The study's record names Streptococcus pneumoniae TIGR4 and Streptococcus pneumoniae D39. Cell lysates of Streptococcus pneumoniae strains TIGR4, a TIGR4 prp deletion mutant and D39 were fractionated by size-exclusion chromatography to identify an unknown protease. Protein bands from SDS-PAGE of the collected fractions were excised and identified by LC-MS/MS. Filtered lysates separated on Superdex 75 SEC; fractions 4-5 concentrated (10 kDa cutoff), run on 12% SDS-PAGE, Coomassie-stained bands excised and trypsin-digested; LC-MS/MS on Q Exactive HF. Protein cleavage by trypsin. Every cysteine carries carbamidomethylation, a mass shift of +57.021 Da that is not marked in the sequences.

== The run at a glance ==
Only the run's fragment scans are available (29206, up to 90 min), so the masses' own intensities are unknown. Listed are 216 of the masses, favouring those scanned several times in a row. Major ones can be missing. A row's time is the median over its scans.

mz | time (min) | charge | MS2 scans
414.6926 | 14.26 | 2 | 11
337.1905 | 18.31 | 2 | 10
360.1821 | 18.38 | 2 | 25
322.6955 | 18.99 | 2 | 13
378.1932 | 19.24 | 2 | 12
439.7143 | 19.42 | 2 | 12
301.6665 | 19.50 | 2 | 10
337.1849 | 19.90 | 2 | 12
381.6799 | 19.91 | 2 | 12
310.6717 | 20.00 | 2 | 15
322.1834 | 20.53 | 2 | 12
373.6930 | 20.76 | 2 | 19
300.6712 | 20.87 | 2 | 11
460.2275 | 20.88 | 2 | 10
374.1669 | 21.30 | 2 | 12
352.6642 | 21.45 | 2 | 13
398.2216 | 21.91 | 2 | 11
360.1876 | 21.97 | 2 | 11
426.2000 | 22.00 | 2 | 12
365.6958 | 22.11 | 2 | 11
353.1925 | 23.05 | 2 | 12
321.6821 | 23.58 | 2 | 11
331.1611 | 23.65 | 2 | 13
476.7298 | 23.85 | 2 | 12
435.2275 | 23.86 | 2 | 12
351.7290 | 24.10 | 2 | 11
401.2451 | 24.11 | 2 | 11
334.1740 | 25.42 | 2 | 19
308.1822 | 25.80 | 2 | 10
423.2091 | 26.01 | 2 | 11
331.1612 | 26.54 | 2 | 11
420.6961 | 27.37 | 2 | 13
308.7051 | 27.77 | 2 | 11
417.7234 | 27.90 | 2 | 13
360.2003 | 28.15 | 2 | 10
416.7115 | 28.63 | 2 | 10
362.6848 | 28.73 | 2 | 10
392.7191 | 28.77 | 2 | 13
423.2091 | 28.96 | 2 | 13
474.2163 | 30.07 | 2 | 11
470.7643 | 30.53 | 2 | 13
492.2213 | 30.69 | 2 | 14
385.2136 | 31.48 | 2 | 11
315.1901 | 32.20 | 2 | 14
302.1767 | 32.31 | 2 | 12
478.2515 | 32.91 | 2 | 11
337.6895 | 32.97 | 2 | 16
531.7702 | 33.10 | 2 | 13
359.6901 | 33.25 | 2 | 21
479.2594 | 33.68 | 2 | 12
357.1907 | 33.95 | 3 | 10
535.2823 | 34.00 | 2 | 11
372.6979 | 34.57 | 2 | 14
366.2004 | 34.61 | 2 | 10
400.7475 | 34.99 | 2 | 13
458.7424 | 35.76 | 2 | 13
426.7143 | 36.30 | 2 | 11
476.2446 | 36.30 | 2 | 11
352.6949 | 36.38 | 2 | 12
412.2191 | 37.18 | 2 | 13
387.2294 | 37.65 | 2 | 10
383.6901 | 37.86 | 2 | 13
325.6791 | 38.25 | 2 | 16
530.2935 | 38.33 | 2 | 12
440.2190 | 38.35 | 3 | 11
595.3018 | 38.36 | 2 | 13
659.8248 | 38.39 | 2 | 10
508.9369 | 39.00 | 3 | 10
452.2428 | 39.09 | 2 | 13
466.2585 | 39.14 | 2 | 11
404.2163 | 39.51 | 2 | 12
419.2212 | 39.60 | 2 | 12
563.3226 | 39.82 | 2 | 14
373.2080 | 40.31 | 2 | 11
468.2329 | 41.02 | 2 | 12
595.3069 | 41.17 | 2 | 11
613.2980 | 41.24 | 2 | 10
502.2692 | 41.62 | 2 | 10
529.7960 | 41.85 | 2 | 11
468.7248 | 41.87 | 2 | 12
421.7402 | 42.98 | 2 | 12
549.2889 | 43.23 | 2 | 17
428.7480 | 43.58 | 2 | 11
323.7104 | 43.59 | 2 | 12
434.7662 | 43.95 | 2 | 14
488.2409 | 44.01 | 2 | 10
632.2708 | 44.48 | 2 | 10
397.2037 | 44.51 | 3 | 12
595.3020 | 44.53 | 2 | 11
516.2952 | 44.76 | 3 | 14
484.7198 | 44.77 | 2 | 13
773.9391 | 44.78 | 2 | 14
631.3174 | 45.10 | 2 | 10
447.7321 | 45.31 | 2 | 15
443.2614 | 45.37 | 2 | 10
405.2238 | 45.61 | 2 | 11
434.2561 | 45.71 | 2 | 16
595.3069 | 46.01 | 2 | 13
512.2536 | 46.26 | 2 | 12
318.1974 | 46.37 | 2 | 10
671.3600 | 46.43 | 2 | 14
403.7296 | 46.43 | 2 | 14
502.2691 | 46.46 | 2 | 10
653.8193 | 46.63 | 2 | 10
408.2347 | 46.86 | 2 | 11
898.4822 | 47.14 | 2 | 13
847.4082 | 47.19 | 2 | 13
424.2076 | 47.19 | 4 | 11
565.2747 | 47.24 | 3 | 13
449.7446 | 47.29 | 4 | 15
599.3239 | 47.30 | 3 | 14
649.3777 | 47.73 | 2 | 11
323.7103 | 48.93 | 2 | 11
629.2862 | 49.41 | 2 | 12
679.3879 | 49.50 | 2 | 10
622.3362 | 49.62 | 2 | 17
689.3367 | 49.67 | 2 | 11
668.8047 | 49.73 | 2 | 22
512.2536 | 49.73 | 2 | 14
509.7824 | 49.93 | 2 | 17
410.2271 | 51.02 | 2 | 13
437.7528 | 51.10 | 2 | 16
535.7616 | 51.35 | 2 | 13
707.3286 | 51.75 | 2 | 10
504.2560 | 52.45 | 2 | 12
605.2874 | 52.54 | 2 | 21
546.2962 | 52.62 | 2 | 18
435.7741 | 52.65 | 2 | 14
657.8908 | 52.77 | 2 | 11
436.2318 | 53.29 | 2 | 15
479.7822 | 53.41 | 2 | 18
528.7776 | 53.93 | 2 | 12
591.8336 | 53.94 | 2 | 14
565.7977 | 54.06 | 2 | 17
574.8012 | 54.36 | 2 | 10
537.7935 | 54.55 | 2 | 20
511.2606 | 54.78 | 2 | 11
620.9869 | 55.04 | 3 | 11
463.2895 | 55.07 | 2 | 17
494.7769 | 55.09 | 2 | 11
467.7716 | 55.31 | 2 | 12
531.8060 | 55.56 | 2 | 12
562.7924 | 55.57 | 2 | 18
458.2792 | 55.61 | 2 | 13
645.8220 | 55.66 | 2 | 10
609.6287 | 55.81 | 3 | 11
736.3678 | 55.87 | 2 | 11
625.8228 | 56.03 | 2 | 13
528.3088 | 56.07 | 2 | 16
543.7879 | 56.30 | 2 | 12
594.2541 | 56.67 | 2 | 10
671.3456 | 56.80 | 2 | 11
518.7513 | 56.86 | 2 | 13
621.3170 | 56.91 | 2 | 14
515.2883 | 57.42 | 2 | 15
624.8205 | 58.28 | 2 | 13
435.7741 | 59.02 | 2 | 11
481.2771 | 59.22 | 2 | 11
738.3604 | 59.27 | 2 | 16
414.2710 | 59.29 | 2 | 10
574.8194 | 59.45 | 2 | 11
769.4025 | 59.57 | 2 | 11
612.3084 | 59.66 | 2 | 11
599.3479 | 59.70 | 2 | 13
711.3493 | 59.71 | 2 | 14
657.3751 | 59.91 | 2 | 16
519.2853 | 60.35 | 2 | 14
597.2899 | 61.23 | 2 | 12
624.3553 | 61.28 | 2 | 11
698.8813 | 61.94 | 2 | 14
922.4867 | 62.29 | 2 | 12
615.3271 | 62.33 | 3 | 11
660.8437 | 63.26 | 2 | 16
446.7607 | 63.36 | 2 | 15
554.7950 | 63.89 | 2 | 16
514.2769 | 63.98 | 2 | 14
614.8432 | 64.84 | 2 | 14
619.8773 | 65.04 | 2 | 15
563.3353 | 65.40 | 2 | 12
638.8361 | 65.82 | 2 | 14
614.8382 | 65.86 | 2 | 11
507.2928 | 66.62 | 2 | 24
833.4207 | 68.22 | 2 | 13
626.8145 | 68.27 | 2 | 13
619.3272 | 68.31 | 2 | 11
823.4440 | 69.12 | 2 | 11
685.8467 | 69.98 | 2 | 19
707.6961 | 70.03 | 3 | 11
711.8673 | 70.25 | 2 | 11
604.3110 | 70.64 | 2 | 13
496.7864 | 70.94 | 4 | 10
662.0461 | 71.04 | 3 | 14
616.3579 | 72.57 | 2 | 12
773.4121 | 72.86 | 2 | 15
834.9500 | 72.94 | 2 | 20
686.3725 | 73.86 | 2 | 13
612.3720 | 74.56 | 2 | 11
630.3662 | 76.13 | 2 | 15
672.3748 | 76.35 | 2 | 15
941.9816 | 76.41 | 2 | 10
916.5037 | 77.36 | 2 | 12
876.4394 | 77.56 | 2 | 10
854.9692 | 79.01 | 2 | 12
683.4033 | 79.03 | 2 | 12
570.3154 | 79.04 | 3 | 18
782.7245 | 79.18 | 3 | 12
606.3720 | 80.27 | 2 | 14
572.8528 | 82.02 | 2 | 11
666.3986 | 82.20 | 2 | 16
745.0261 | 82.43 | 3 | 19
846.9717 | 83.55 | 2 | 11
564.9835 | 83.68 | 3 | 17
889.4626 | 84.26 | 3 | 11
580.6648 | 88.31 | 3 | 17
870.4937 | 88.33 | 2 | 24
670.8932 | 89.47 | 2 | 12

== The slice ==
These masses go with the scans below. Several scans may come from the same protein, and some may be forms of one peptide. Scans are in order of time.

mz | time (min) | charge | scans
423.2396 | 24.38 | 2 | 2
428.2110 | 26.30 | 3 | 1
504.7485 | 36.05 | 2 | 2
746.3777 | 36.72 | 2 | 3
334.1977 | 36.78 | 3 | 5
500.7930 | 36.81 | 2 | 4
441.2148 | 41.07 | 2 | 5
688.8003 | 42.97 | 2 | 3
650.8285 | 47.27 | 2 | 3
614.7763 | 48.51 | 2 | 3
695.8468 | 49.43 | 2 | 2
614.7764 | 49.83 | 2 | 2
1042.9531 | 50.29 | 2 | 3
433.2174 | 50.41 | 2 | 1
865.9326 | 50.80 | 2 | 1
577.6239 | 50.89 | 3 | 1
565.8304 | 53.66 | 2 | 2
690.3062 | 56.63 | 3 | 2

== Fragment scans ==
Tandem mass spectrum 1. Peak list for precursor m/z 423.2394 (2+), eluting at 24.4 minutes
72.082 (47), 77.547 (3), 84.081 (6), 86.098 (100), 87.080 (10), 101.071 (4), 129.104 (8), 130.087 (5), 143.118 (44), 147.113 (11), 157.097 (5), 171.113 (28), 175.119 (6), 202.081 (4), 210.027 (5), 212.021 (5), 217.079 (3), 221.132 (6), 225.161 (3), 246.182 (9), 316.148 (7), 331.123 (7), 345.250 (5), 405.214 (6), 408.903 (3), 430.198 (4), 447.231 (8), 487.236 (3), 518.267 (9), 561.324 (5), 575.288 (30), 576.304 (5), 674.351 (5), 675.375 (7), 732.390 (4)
Peaks accounted for: imm V 72.082 | imm K-NH3 84.081 | imm L/I 86.098 | y1-H2O+ 129.104 | y1-NH3+ 130.087 | a2+ 143.118 | y1+ 147.113 | b2+ 171.113 | internal NS 202.081 | y2+ 246.182 | internal SEV 316.148 | internal NSE 331.123 | y3+ 345.250 | y5+ 561.324 | y7+ 732.390
Candidates:
1) LGNSEVVK [99%]
From: DNA gyrase subunit B (gyrB, P0A4L9)

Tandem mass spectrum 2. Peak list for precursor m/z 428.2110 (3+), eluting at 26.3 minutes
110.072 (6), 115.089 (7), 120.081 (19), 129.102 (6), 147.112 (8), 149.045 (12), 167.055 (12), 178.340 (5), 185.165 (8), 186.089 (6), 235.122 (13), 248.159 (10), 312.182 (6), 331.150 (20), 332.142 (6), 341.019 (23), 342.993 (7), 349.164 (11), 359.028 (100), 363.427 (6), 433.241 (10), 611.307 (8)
Peaks accounted for: imm H 110.072 | imm F 120.081 | y1-H2O+ 129.102 | y1+ 147.112 | b2+ 235.122 | y2+ 248.159 | b3-H2O+ 331.150 | b3+ 349.164 | y4+ 433.241
Candidates:
1) HPNPQFEGQTK [99%]
From: DNA gyrase subunit B (gyrB, P0A4L9)

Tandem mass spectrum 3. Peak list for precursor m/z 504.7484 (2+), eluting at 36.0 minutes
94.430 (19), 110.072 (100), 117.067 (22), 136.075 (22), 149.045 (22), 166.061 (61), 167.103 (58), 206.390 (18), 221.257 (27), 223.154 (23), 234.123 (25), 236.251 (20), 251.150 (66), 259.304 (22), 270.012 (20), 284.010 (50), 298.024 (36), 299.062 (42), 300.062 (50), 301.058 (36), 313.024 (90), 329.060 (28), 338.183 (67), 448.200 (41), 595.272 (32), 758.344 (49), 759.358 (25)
Peaks accounted for: imm H 110.072 | imm Y 136.075 | a2+ 223.154 | b2+ 251.150 | y2+ 338.183 | y6++ 448.200 | y4+ 595.272 | y5+ 758.344
Candidates:
1) IHYQEYR [99%]
From: DNA gyrase subunit B (gyrB, P0A4L9)

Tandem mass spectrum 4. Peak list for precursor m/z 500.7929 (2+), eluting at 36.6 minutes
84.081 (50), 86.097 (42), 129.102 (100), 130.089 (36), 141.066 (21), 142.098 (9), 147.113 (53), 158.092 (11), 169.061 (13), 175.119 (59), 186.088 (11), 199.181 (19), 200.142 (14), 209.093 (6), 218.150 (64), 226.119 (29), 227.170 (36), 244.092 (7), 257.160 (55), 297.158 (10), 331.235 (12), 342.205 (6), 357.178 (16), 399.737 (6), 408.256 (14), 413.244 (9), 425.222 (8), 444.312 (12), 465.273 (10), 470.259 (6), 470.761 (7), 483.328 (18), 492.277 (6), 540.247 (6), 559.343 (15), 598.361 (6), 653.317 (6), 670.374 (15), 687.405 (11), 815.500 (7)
Peaks accounted for: imm K-NH3 84.081 | imm L/I 86.097 | y1-H2O+ 129.102 | y1-NH3+ 130.089 | y1+ 147.113 | a2+ 158.092 | b2-NH3+ 169.061 | b2+ 186.088 | y2-H2O+ 200.142 | y2+ 218.150 | internal QD 244.092 | internal KQ 257.160 | b3-NH3+ 297.158 | y3+ 331.235 | internal DLI 342.205 | internal QDL 357.178 | y7-NH3++ 399.737 | y7++ 408.256 | b4-NH3+ 425.222 | y4+ 444.312 | y8++ 465.273 | internal QDLI 470.259 | precursor-NH3++ 492.277 | b5-NH3+ 540.247 | y5+ 559.343 | b6-NH3+ 653.317 | y6-NH3+ 670.374 | y6+ 687.405 | y7+ 815.500
Candidates:
1) ANKQDLIAK [99%]
From: DNA-binding protein HU (hup, A0A0H2ZMW4)

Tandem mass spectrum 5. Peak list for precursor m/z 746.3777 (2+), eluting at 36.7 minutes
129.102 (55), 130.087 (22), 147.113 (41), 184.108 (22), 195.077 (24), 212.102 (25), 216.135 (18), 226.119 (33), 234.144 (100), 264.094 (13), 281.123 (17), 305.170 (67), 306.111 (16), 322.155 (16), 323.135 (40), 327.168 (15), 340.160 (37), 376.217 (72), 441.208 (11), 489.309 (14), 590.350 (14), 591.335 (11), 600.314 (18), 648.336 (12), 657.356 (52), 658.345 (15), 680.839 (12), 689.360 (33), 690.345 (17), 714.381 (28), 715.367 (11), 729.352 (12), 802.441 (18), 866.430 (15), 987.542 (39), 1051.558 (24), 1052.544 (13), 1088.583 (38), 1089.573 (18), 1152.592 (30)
Peaks accounted for: y1-H2O+ 129.102 | y1-NH3+ 130.087 | y1+ 147.113 | a2+ 184.108 | b2-NH3+ 195.077 | b2+ 212.102 | y2-H2O+ 216.135 | internal PQ 226.119 | y2+ 234.144 | b3-H2O+ 322.155 | b3-NH3+ 323.135 | internal PQT 327.168 | b3+ 340.160 | y4+ 376.217 | b4+ 441.208 | y5+ 489.309 | y6+ 590.350 | y13-CH4SO++ 657.356 | y13-NH3++ 680.839 | y13++ 689.360 | precursor-CH4SO++ 714.381 | y8+ 866.430 | y10-CH4SO+ 987.542 | y10+ 1051.558 | y11+ 1152.592
Candidates:
1) NPQTGKEM[+15.9949]TIAASK [99%]
From: DNA-binding protein HU (hup, A0A0H2ZMW4)

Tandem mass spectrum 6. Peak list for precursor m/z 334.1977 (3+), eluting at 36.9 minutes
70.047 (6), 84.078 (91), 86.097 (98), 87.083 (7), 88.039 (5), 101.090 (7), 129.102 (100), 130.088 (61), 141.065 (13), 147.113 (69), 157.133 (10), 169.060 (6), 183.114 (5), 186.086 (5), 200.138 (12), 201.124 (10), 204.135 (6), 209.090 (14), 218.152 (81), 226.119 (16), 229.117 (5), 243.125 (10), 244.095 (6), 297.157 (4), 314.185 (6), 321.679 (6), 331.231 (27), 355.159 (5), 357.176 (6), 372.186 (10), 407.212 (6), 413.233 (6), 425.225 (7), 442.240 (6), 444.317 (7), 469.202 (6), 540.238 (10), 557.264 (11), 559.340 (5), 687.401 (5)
Same neutral mass as scan 4, at another charge and at about the same time. Recurring here: scan 4's b2+, y1+, y2+, y3+, y4+, y5+ and y6+.
Peaks accounted for: imm L/I 86.097 | imm D 88.039 | y1-H2O+ 129.102 | y1-NH3+ 130.088 | y1+ 147.113 | b2-NH3+ 169.060 | b2+ 186.086 | y2-H2O+ 200.138 | y2-NH3+ 201.124 | y2+ 218.152 | internal DL 229.117 | b3-NH3+ 297.157 | b3+ 314.185 | y3+ 331.231 | internal QDL 357.176 | internal KQD 372.186 | b4+ 442.240 | y4+ 444.317 | b5-NH3+ 540.238 | b5+ 557.264 | y5+ 559.340 | y6+ 687.401
Candidates:
1) ANKQDLIAK [99%]
From: DNA-binding protein HU (hup, A0A0H2ZMW4)

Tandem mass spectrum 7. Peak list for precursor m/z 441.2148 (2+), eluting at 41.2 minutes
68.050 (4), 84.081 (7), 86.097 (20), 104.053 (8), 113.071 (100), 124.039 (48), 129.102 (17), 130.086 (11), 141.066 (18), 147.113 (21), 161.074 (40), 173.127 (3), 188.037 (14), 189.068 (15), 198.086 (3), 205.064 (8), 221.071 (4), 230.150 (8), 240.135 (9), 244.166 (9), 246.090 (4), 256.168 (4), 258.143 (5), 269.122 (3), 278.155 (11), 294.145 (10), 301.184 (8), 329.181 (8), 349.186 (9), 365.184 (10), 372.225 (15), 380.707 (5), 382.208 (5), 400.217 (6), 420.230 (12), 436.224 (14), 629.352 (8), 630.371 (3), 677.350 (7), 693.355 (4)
Peaks accounted for: imm K-NH3 84.081 | imm L/I 86.097 | imm M 104.053 | y1-H2O+ 129.102 | y1-NH3+ 130.086 | y1+ 147.113 | a2+ 161.074 | b2+ 189.068 | y2-CH4SO+ 230.150 | internal GSI-H2O 240.135 | b3+ 246.090 | internal GSI 258.143 | y2+ 294.145 | y3-CH4SO+ 301.184 | internal GSIA 329.181 | y3+ 365.184 | y4-CH4SO+ 372.225 | y4+ 436.224 | y7+ 693.355
Candidates:
1) GMGSIAAM[+15.9949]K [98%]
From: Inosine-5'-monophosphate dehydrogenase (guaB, A0A0H2ZNT2)

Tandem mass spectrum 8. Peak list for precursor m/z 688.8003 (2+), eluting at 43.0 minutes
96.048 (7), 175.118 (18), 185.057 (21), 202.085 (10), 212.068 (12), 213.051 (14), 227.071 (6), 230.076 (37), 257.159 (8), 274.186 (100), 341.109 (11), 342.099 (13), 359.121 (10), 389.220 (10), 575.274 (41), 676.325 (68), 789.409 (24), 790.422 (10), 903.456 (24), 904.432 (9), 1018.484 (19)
Peaks accounted for: y1+ 175.118 | a2+ 202.085 | b2-H2O+ 212.068 | b2-NH3+ 213.051 | b2+ 230.076 | y2-NH3+ 257.159 | y2+ 274.186 | b3-H2O+ 341.109 | b3-NH3+ 342.099 | b3+ 359.121 | y3+ 389.220 | y5+ 575.274 | y6+ 676.325 | y7+ 789.409 | y8+ 903.456 | y9+ 1018.484
Candidates:
1) DNEDNLTGEDVR [99%]
From: DNA gyrase subunit B (gyrB, P0A4L9)

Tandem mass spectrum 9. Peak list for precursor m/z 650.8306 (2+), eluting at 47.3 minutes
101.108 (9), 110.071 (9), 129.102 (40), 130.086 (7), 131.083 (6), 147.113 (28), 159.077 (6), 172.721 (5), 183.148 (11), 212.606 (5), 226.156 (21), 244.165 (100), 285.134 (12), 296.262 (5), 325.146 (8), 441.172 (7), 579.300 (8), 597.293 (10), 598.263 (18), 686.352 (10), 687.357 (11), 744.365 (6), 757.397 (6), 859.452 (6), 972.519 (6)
Peaks accounted for: imm K 101.108 | imm H 110.071 | y1-H2O+ 129.102 | y1-NH3+ 130.086 | a2+ 131.083 | y1+ 147.113 | b2+ 159.077 | y2-H2O+ 226.156 | y2+ 244.165 | internal HF 285.134 | b6+ 597.293 | y6-H2O+ 686.352 | b7+ 744.365
Candidates:
1) TGTTVHFTPDPK [90%]
From: DNA gyrase subunit B (gyrB, P0A4L9)

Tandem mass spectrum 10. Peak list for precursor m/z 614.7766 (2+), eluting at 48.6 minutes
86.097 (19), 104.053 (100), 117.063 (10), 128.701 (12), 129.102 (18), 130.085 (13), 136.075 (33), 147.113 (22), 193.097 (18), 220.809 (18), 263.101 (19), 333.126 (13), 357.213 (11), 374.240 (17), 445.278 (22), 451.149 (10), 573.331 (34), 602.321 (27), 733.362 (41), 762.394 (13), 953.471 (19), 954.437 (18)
Peaks accounted for: imm L/I 86.097 | imm M 104.053 | y1-H2O+ 129.102 | y1-NH3+ 130.085 | imm Y 136.075 | y1+ 147.113 | b4+ 333.126 | y3-NH3+ 357.213 | y3+ 374.240 | y4+ 445.278 | y6+ 573.331 | y7+ 733.362
Candidates:
1) SGMGYCGAANLK [99%]
From: Inosine-5'-monophosphate dehydrogenase (guaB, A0A0H2ZNT2)

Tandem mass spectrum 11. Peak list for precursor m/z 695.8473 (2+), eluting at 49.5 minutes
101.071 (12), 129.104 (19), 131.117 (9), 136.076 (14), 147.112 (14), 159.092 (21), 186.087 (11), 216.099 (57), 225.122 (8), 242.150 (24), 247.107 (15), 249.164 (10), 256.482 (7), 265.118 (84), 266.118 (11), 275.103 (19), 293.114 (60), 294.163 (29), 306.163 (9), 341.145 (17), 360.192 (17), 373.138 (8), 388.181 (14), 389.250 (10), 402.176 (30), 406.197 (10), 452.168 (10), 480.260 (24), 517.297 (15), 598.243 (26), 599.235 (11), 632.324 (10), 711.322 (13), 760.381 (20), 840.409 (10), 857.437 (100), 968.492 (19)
Peaks accounted for: imm Q 101.071 | imm Y 136.076 | y1+ 147.112 | internal IQ 242.150 | a2+ 265.118 | b2-H2O+ 275.103 | b2+ 293.114 | internal PGAD 341.145 | internal DQE 373.138 | b3+ 406.197 | y4+ 517.297 | internal PGADQE 598.243 | y5+ 632.324 | y7+ 760.381 | y8-NH3+ 840.409 | y8+ 857.437
Candidates:
1) EYIQPGADQEIK [99%]
From: DNA gyrase subunit B (gyrB, P0A4L9)

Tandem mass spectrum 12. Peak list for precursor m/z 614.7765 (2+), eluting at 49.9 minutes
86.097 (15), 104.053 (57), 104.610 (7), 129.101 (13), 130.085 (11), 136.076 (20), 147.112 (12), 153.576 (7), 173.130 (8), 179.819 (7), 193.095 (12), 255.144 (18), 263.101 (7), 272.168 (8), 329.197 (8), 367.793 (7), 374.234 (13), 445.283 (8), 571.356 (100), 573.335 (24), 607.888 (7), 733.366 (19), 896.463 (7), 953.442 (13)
The same precursor as scan 10. Recurring here: scan 10's y1+, y3+, y4+, y6+ and y7+.
Peaks accounted for: imm L/I 86.097 | imm M 104.053 | y1-H2O+ 129.101 | y1-NH3+ 130.085 | imm Y 136.076 | y1+ 147.112 | y3+ 374.234 | y4+ 445.283 | y6+ 573.335 | y7+ 733.366 | y9+ 953.442
Candidates:
1) SGMGYCGAANLK [99%]
From: Inosine-5'-monophosphate dehydrogenase (guaB, A0A0H2ZNT2)

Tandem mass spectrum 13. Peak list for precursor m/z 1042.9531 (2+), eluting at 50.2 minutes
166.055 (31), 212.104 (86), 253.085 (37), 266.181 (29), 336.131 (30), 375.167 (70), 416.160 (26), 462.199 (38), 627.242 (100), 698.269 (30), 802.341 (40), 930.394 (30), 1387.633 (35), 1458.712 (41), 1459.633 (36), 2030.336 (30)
Peaks accounted for: y1+ 166.055 | internal PN 212.104 | y2+ 253.085 | b3-H2O+ 336.131 | internal PNY 375.167 | internal PNYS 462.199 | y5+ 627.242 | y6+ 698.269 | b7+ 802.341 | b8+ 930.394 | b12+ 1387.633
Candidates:
1) ESHPHDVQITNEAPNYSM[+15.9949] [90%]
From: Inosine-5'-monophosphate dehydrogenase (guaB, A0A0H2ZNT2)

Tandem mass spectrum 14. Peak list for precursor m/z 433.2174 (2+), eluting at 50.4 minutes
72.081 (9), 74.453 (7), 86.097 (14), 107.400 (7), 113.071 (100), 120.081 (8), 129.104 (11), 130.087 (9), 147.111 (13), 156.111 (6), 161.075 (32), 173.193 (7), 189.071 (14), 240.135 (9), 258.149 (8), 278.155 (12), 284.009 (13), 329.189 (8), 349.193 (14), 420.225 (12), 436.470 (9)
Against scan 7, the neutral mass is about 15.99 Da lighter. Recurring here: scan 7's b2+ and y1+. Shifted by that mass: that scan's y2+ to 278.155, y3+ to 349.193, y4+ to 420.225.
Peaks accounted for: imm L/I 86.097 | y1-H2O+ 129.104 | y1-NH3+ 130.087 | y1+ 147.111 | a2+ 161.075 | b2+ 189.071 | y2+ 278.155 | y3+ 349.193 | y4+ 420.225
Candidates:
1) GMGSIAAMK [99%]
From: Inosine-5'-monophosphate dehydrogenase (guaB, A0A0H2ZNT2)

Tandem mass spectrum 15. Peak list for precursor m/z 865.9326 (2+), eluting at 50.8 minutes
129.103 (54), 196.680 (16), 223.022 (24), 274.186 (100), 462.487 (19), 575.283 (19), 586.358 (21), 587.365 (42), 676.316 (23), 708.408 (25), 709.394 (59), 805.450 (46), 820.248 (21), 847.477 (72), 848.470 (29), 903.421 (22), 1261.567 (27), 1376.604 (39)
Relative to scan 8, this peptide measures about 354.26 Da heavier. Recurring here: scan 8's y2+, y5+ and y6+.
Peaks accounted for: y2+ 274.186 | y5+ 575.283 | y6+ 676.316 | y11+ 1261.567 | y12+ 1376.604
Candidates:
1) LLKDNEDNLTGEDVR [90%]
From: DNA gyrase subunit B (gyrB, P0A4L9)

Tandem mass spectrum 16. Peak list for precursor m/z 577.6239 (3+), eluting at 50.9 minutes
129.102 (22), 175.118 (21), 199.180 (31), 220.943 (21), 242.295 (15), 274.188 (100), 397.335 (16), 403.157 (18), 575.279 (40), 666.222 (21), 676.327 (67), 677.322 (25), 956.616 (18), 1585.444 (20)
Same neutral mass as scan 15, at another charge and at about the same time. Recurring here: scan 15's y2+, y5+ and y6+.
Peaks accounted for: y1+ 175.118 | a2+ 199.180 | y2+ 274.188 | y5+ 575.279 | y6+ 676.327
Candidates:
1) LLKDNEDNLTGEDVR [90%]
From: DNA gyrase subunit B (gyrB, P0A4L9)

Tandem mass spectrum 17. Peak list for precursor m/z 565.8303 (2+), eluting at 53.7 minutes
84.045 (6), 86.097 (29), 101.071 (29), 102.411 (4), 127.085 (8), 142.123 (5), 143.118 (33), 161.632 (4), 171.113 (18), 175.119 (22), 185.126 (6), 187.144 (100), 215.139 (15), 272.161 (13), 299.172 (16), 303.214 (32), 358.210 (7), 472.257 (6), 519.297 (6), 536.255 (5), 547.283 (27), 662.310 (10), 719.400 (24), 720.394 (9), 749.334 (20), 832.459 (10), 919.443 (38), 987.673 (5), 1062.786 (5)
Peaks accounted for: imm Q-NH3 84.045 | imm L/I 86.097 | imm Q 101.071 | a2+ 143.118 | b2+ 171.113 | y1+ 175.119 | b3+ 299.172 | y2+ 303.214 | y6+ 719.400
Candidates:
1) GLQISITDKR [99%]
From: DNA gyrase subunit B (gyrB, P0A4L9)

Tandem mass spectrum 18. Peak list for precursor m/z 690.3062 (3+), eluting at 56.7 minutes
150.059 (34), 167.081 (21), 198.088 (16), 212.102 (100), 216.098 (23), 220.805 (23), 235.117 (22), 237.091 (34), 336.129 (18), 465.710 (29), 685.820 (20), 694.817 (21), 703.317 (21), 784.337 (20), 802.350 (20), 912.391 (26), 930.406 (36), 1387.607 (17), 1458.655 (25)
Against scan 13, this peptide measures about 15.99 Da lighter. Shared peaks include that scan's b7+, b8+ and b12+. Moved by the same mass: scan 13's y1+ to 150.059, y2+ to 237.091.
Peaks accounted for: y1+ 150.059 | internal TN-H2O 198.088 | internal PN 212.102 | internal TN 216.098 | y2+ 237.091 | b3-H2O+ 336.129 | b8++ 465.710 | b7-H2O+ 784.337 | b7+ 802.350 | b8-H2O+ 912.391 | b8+ 930.406 | b12+ 1387.607 | b13+ 1458.655
Candidates:
1) ESHPHDVQITNEAPNYSM [90%]
From: Inosine-5'-monophosphate dehydrogenase (guaB, A0A0H2ZNT2)

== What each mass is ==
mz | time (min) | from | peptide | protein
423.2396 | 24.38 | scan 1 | LGNSEVVK | gyrB
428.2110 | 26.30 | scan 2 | HPNPQFEGQTK | gyrB
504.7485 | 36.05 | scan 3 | IHYQEYR | gyrB
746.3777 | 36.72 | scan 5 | NPQTGKEM[+15.9949]TIAASK | hup
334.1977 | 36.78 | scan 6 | ANKQDLIAK | hup
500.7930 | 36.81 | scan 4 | ANKQDLIAK | hup
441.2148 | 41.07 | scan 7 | GMGSIAAM[+15.9949]K | guaB
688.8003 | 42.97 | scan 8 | DNEDNLTGEDVR | gyrB
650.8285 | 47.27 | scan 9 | TGTTVHFTPDPK | gyrB
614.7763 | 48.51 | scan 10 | SGMGYCGAANLK | guaB
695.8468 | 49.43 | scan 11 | EYIQPGADQEIK | gyrB
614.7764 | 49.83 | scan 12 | SGMGYCGAANLK | guaB
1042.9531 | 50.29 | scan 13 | ESHPHDVQITNEAPNYSM[+15.9949] | guaB
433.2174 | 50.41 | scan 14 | GMGSIAAMK | guaB
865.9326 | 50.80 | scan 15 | LLKDNEDNLTGEDVR | gyrB
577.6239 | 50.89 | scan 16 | LLKDNEDNLTGEDVR | gyrB
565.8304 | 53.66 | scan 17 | GLQISITDKR | gyrB
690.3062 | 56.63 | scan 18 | ESHPHDVQITNEAPNYSM | guaB

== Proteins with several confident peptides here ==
- Scans 1, 2, 3, 8, 9, 11, 15, 16 and 17: 8 peptides of DNA gyrase subunit B (gyrB, P0A4L9). These scans cover residues 147-153, 170-181, 207-216, 311-325, 336-346, 349-356 and 553-564 of its 648 residues.
- Scans 4, 5 and 6: 2 peptides of DNA-binding protein HU (hup, A0A0H2ZMW4). These scans cover residues 2-10 and 63-76 of its 91 residues.
- Scans 7, 10, 12, 13, 14 and 18: 3 peptides of Inosine-5'-monophosphate dehydrogenase (guaB, A0A0H2ZNT2). These scans cover residues 392-400, 446-457 and 475-492 of its 492 residues.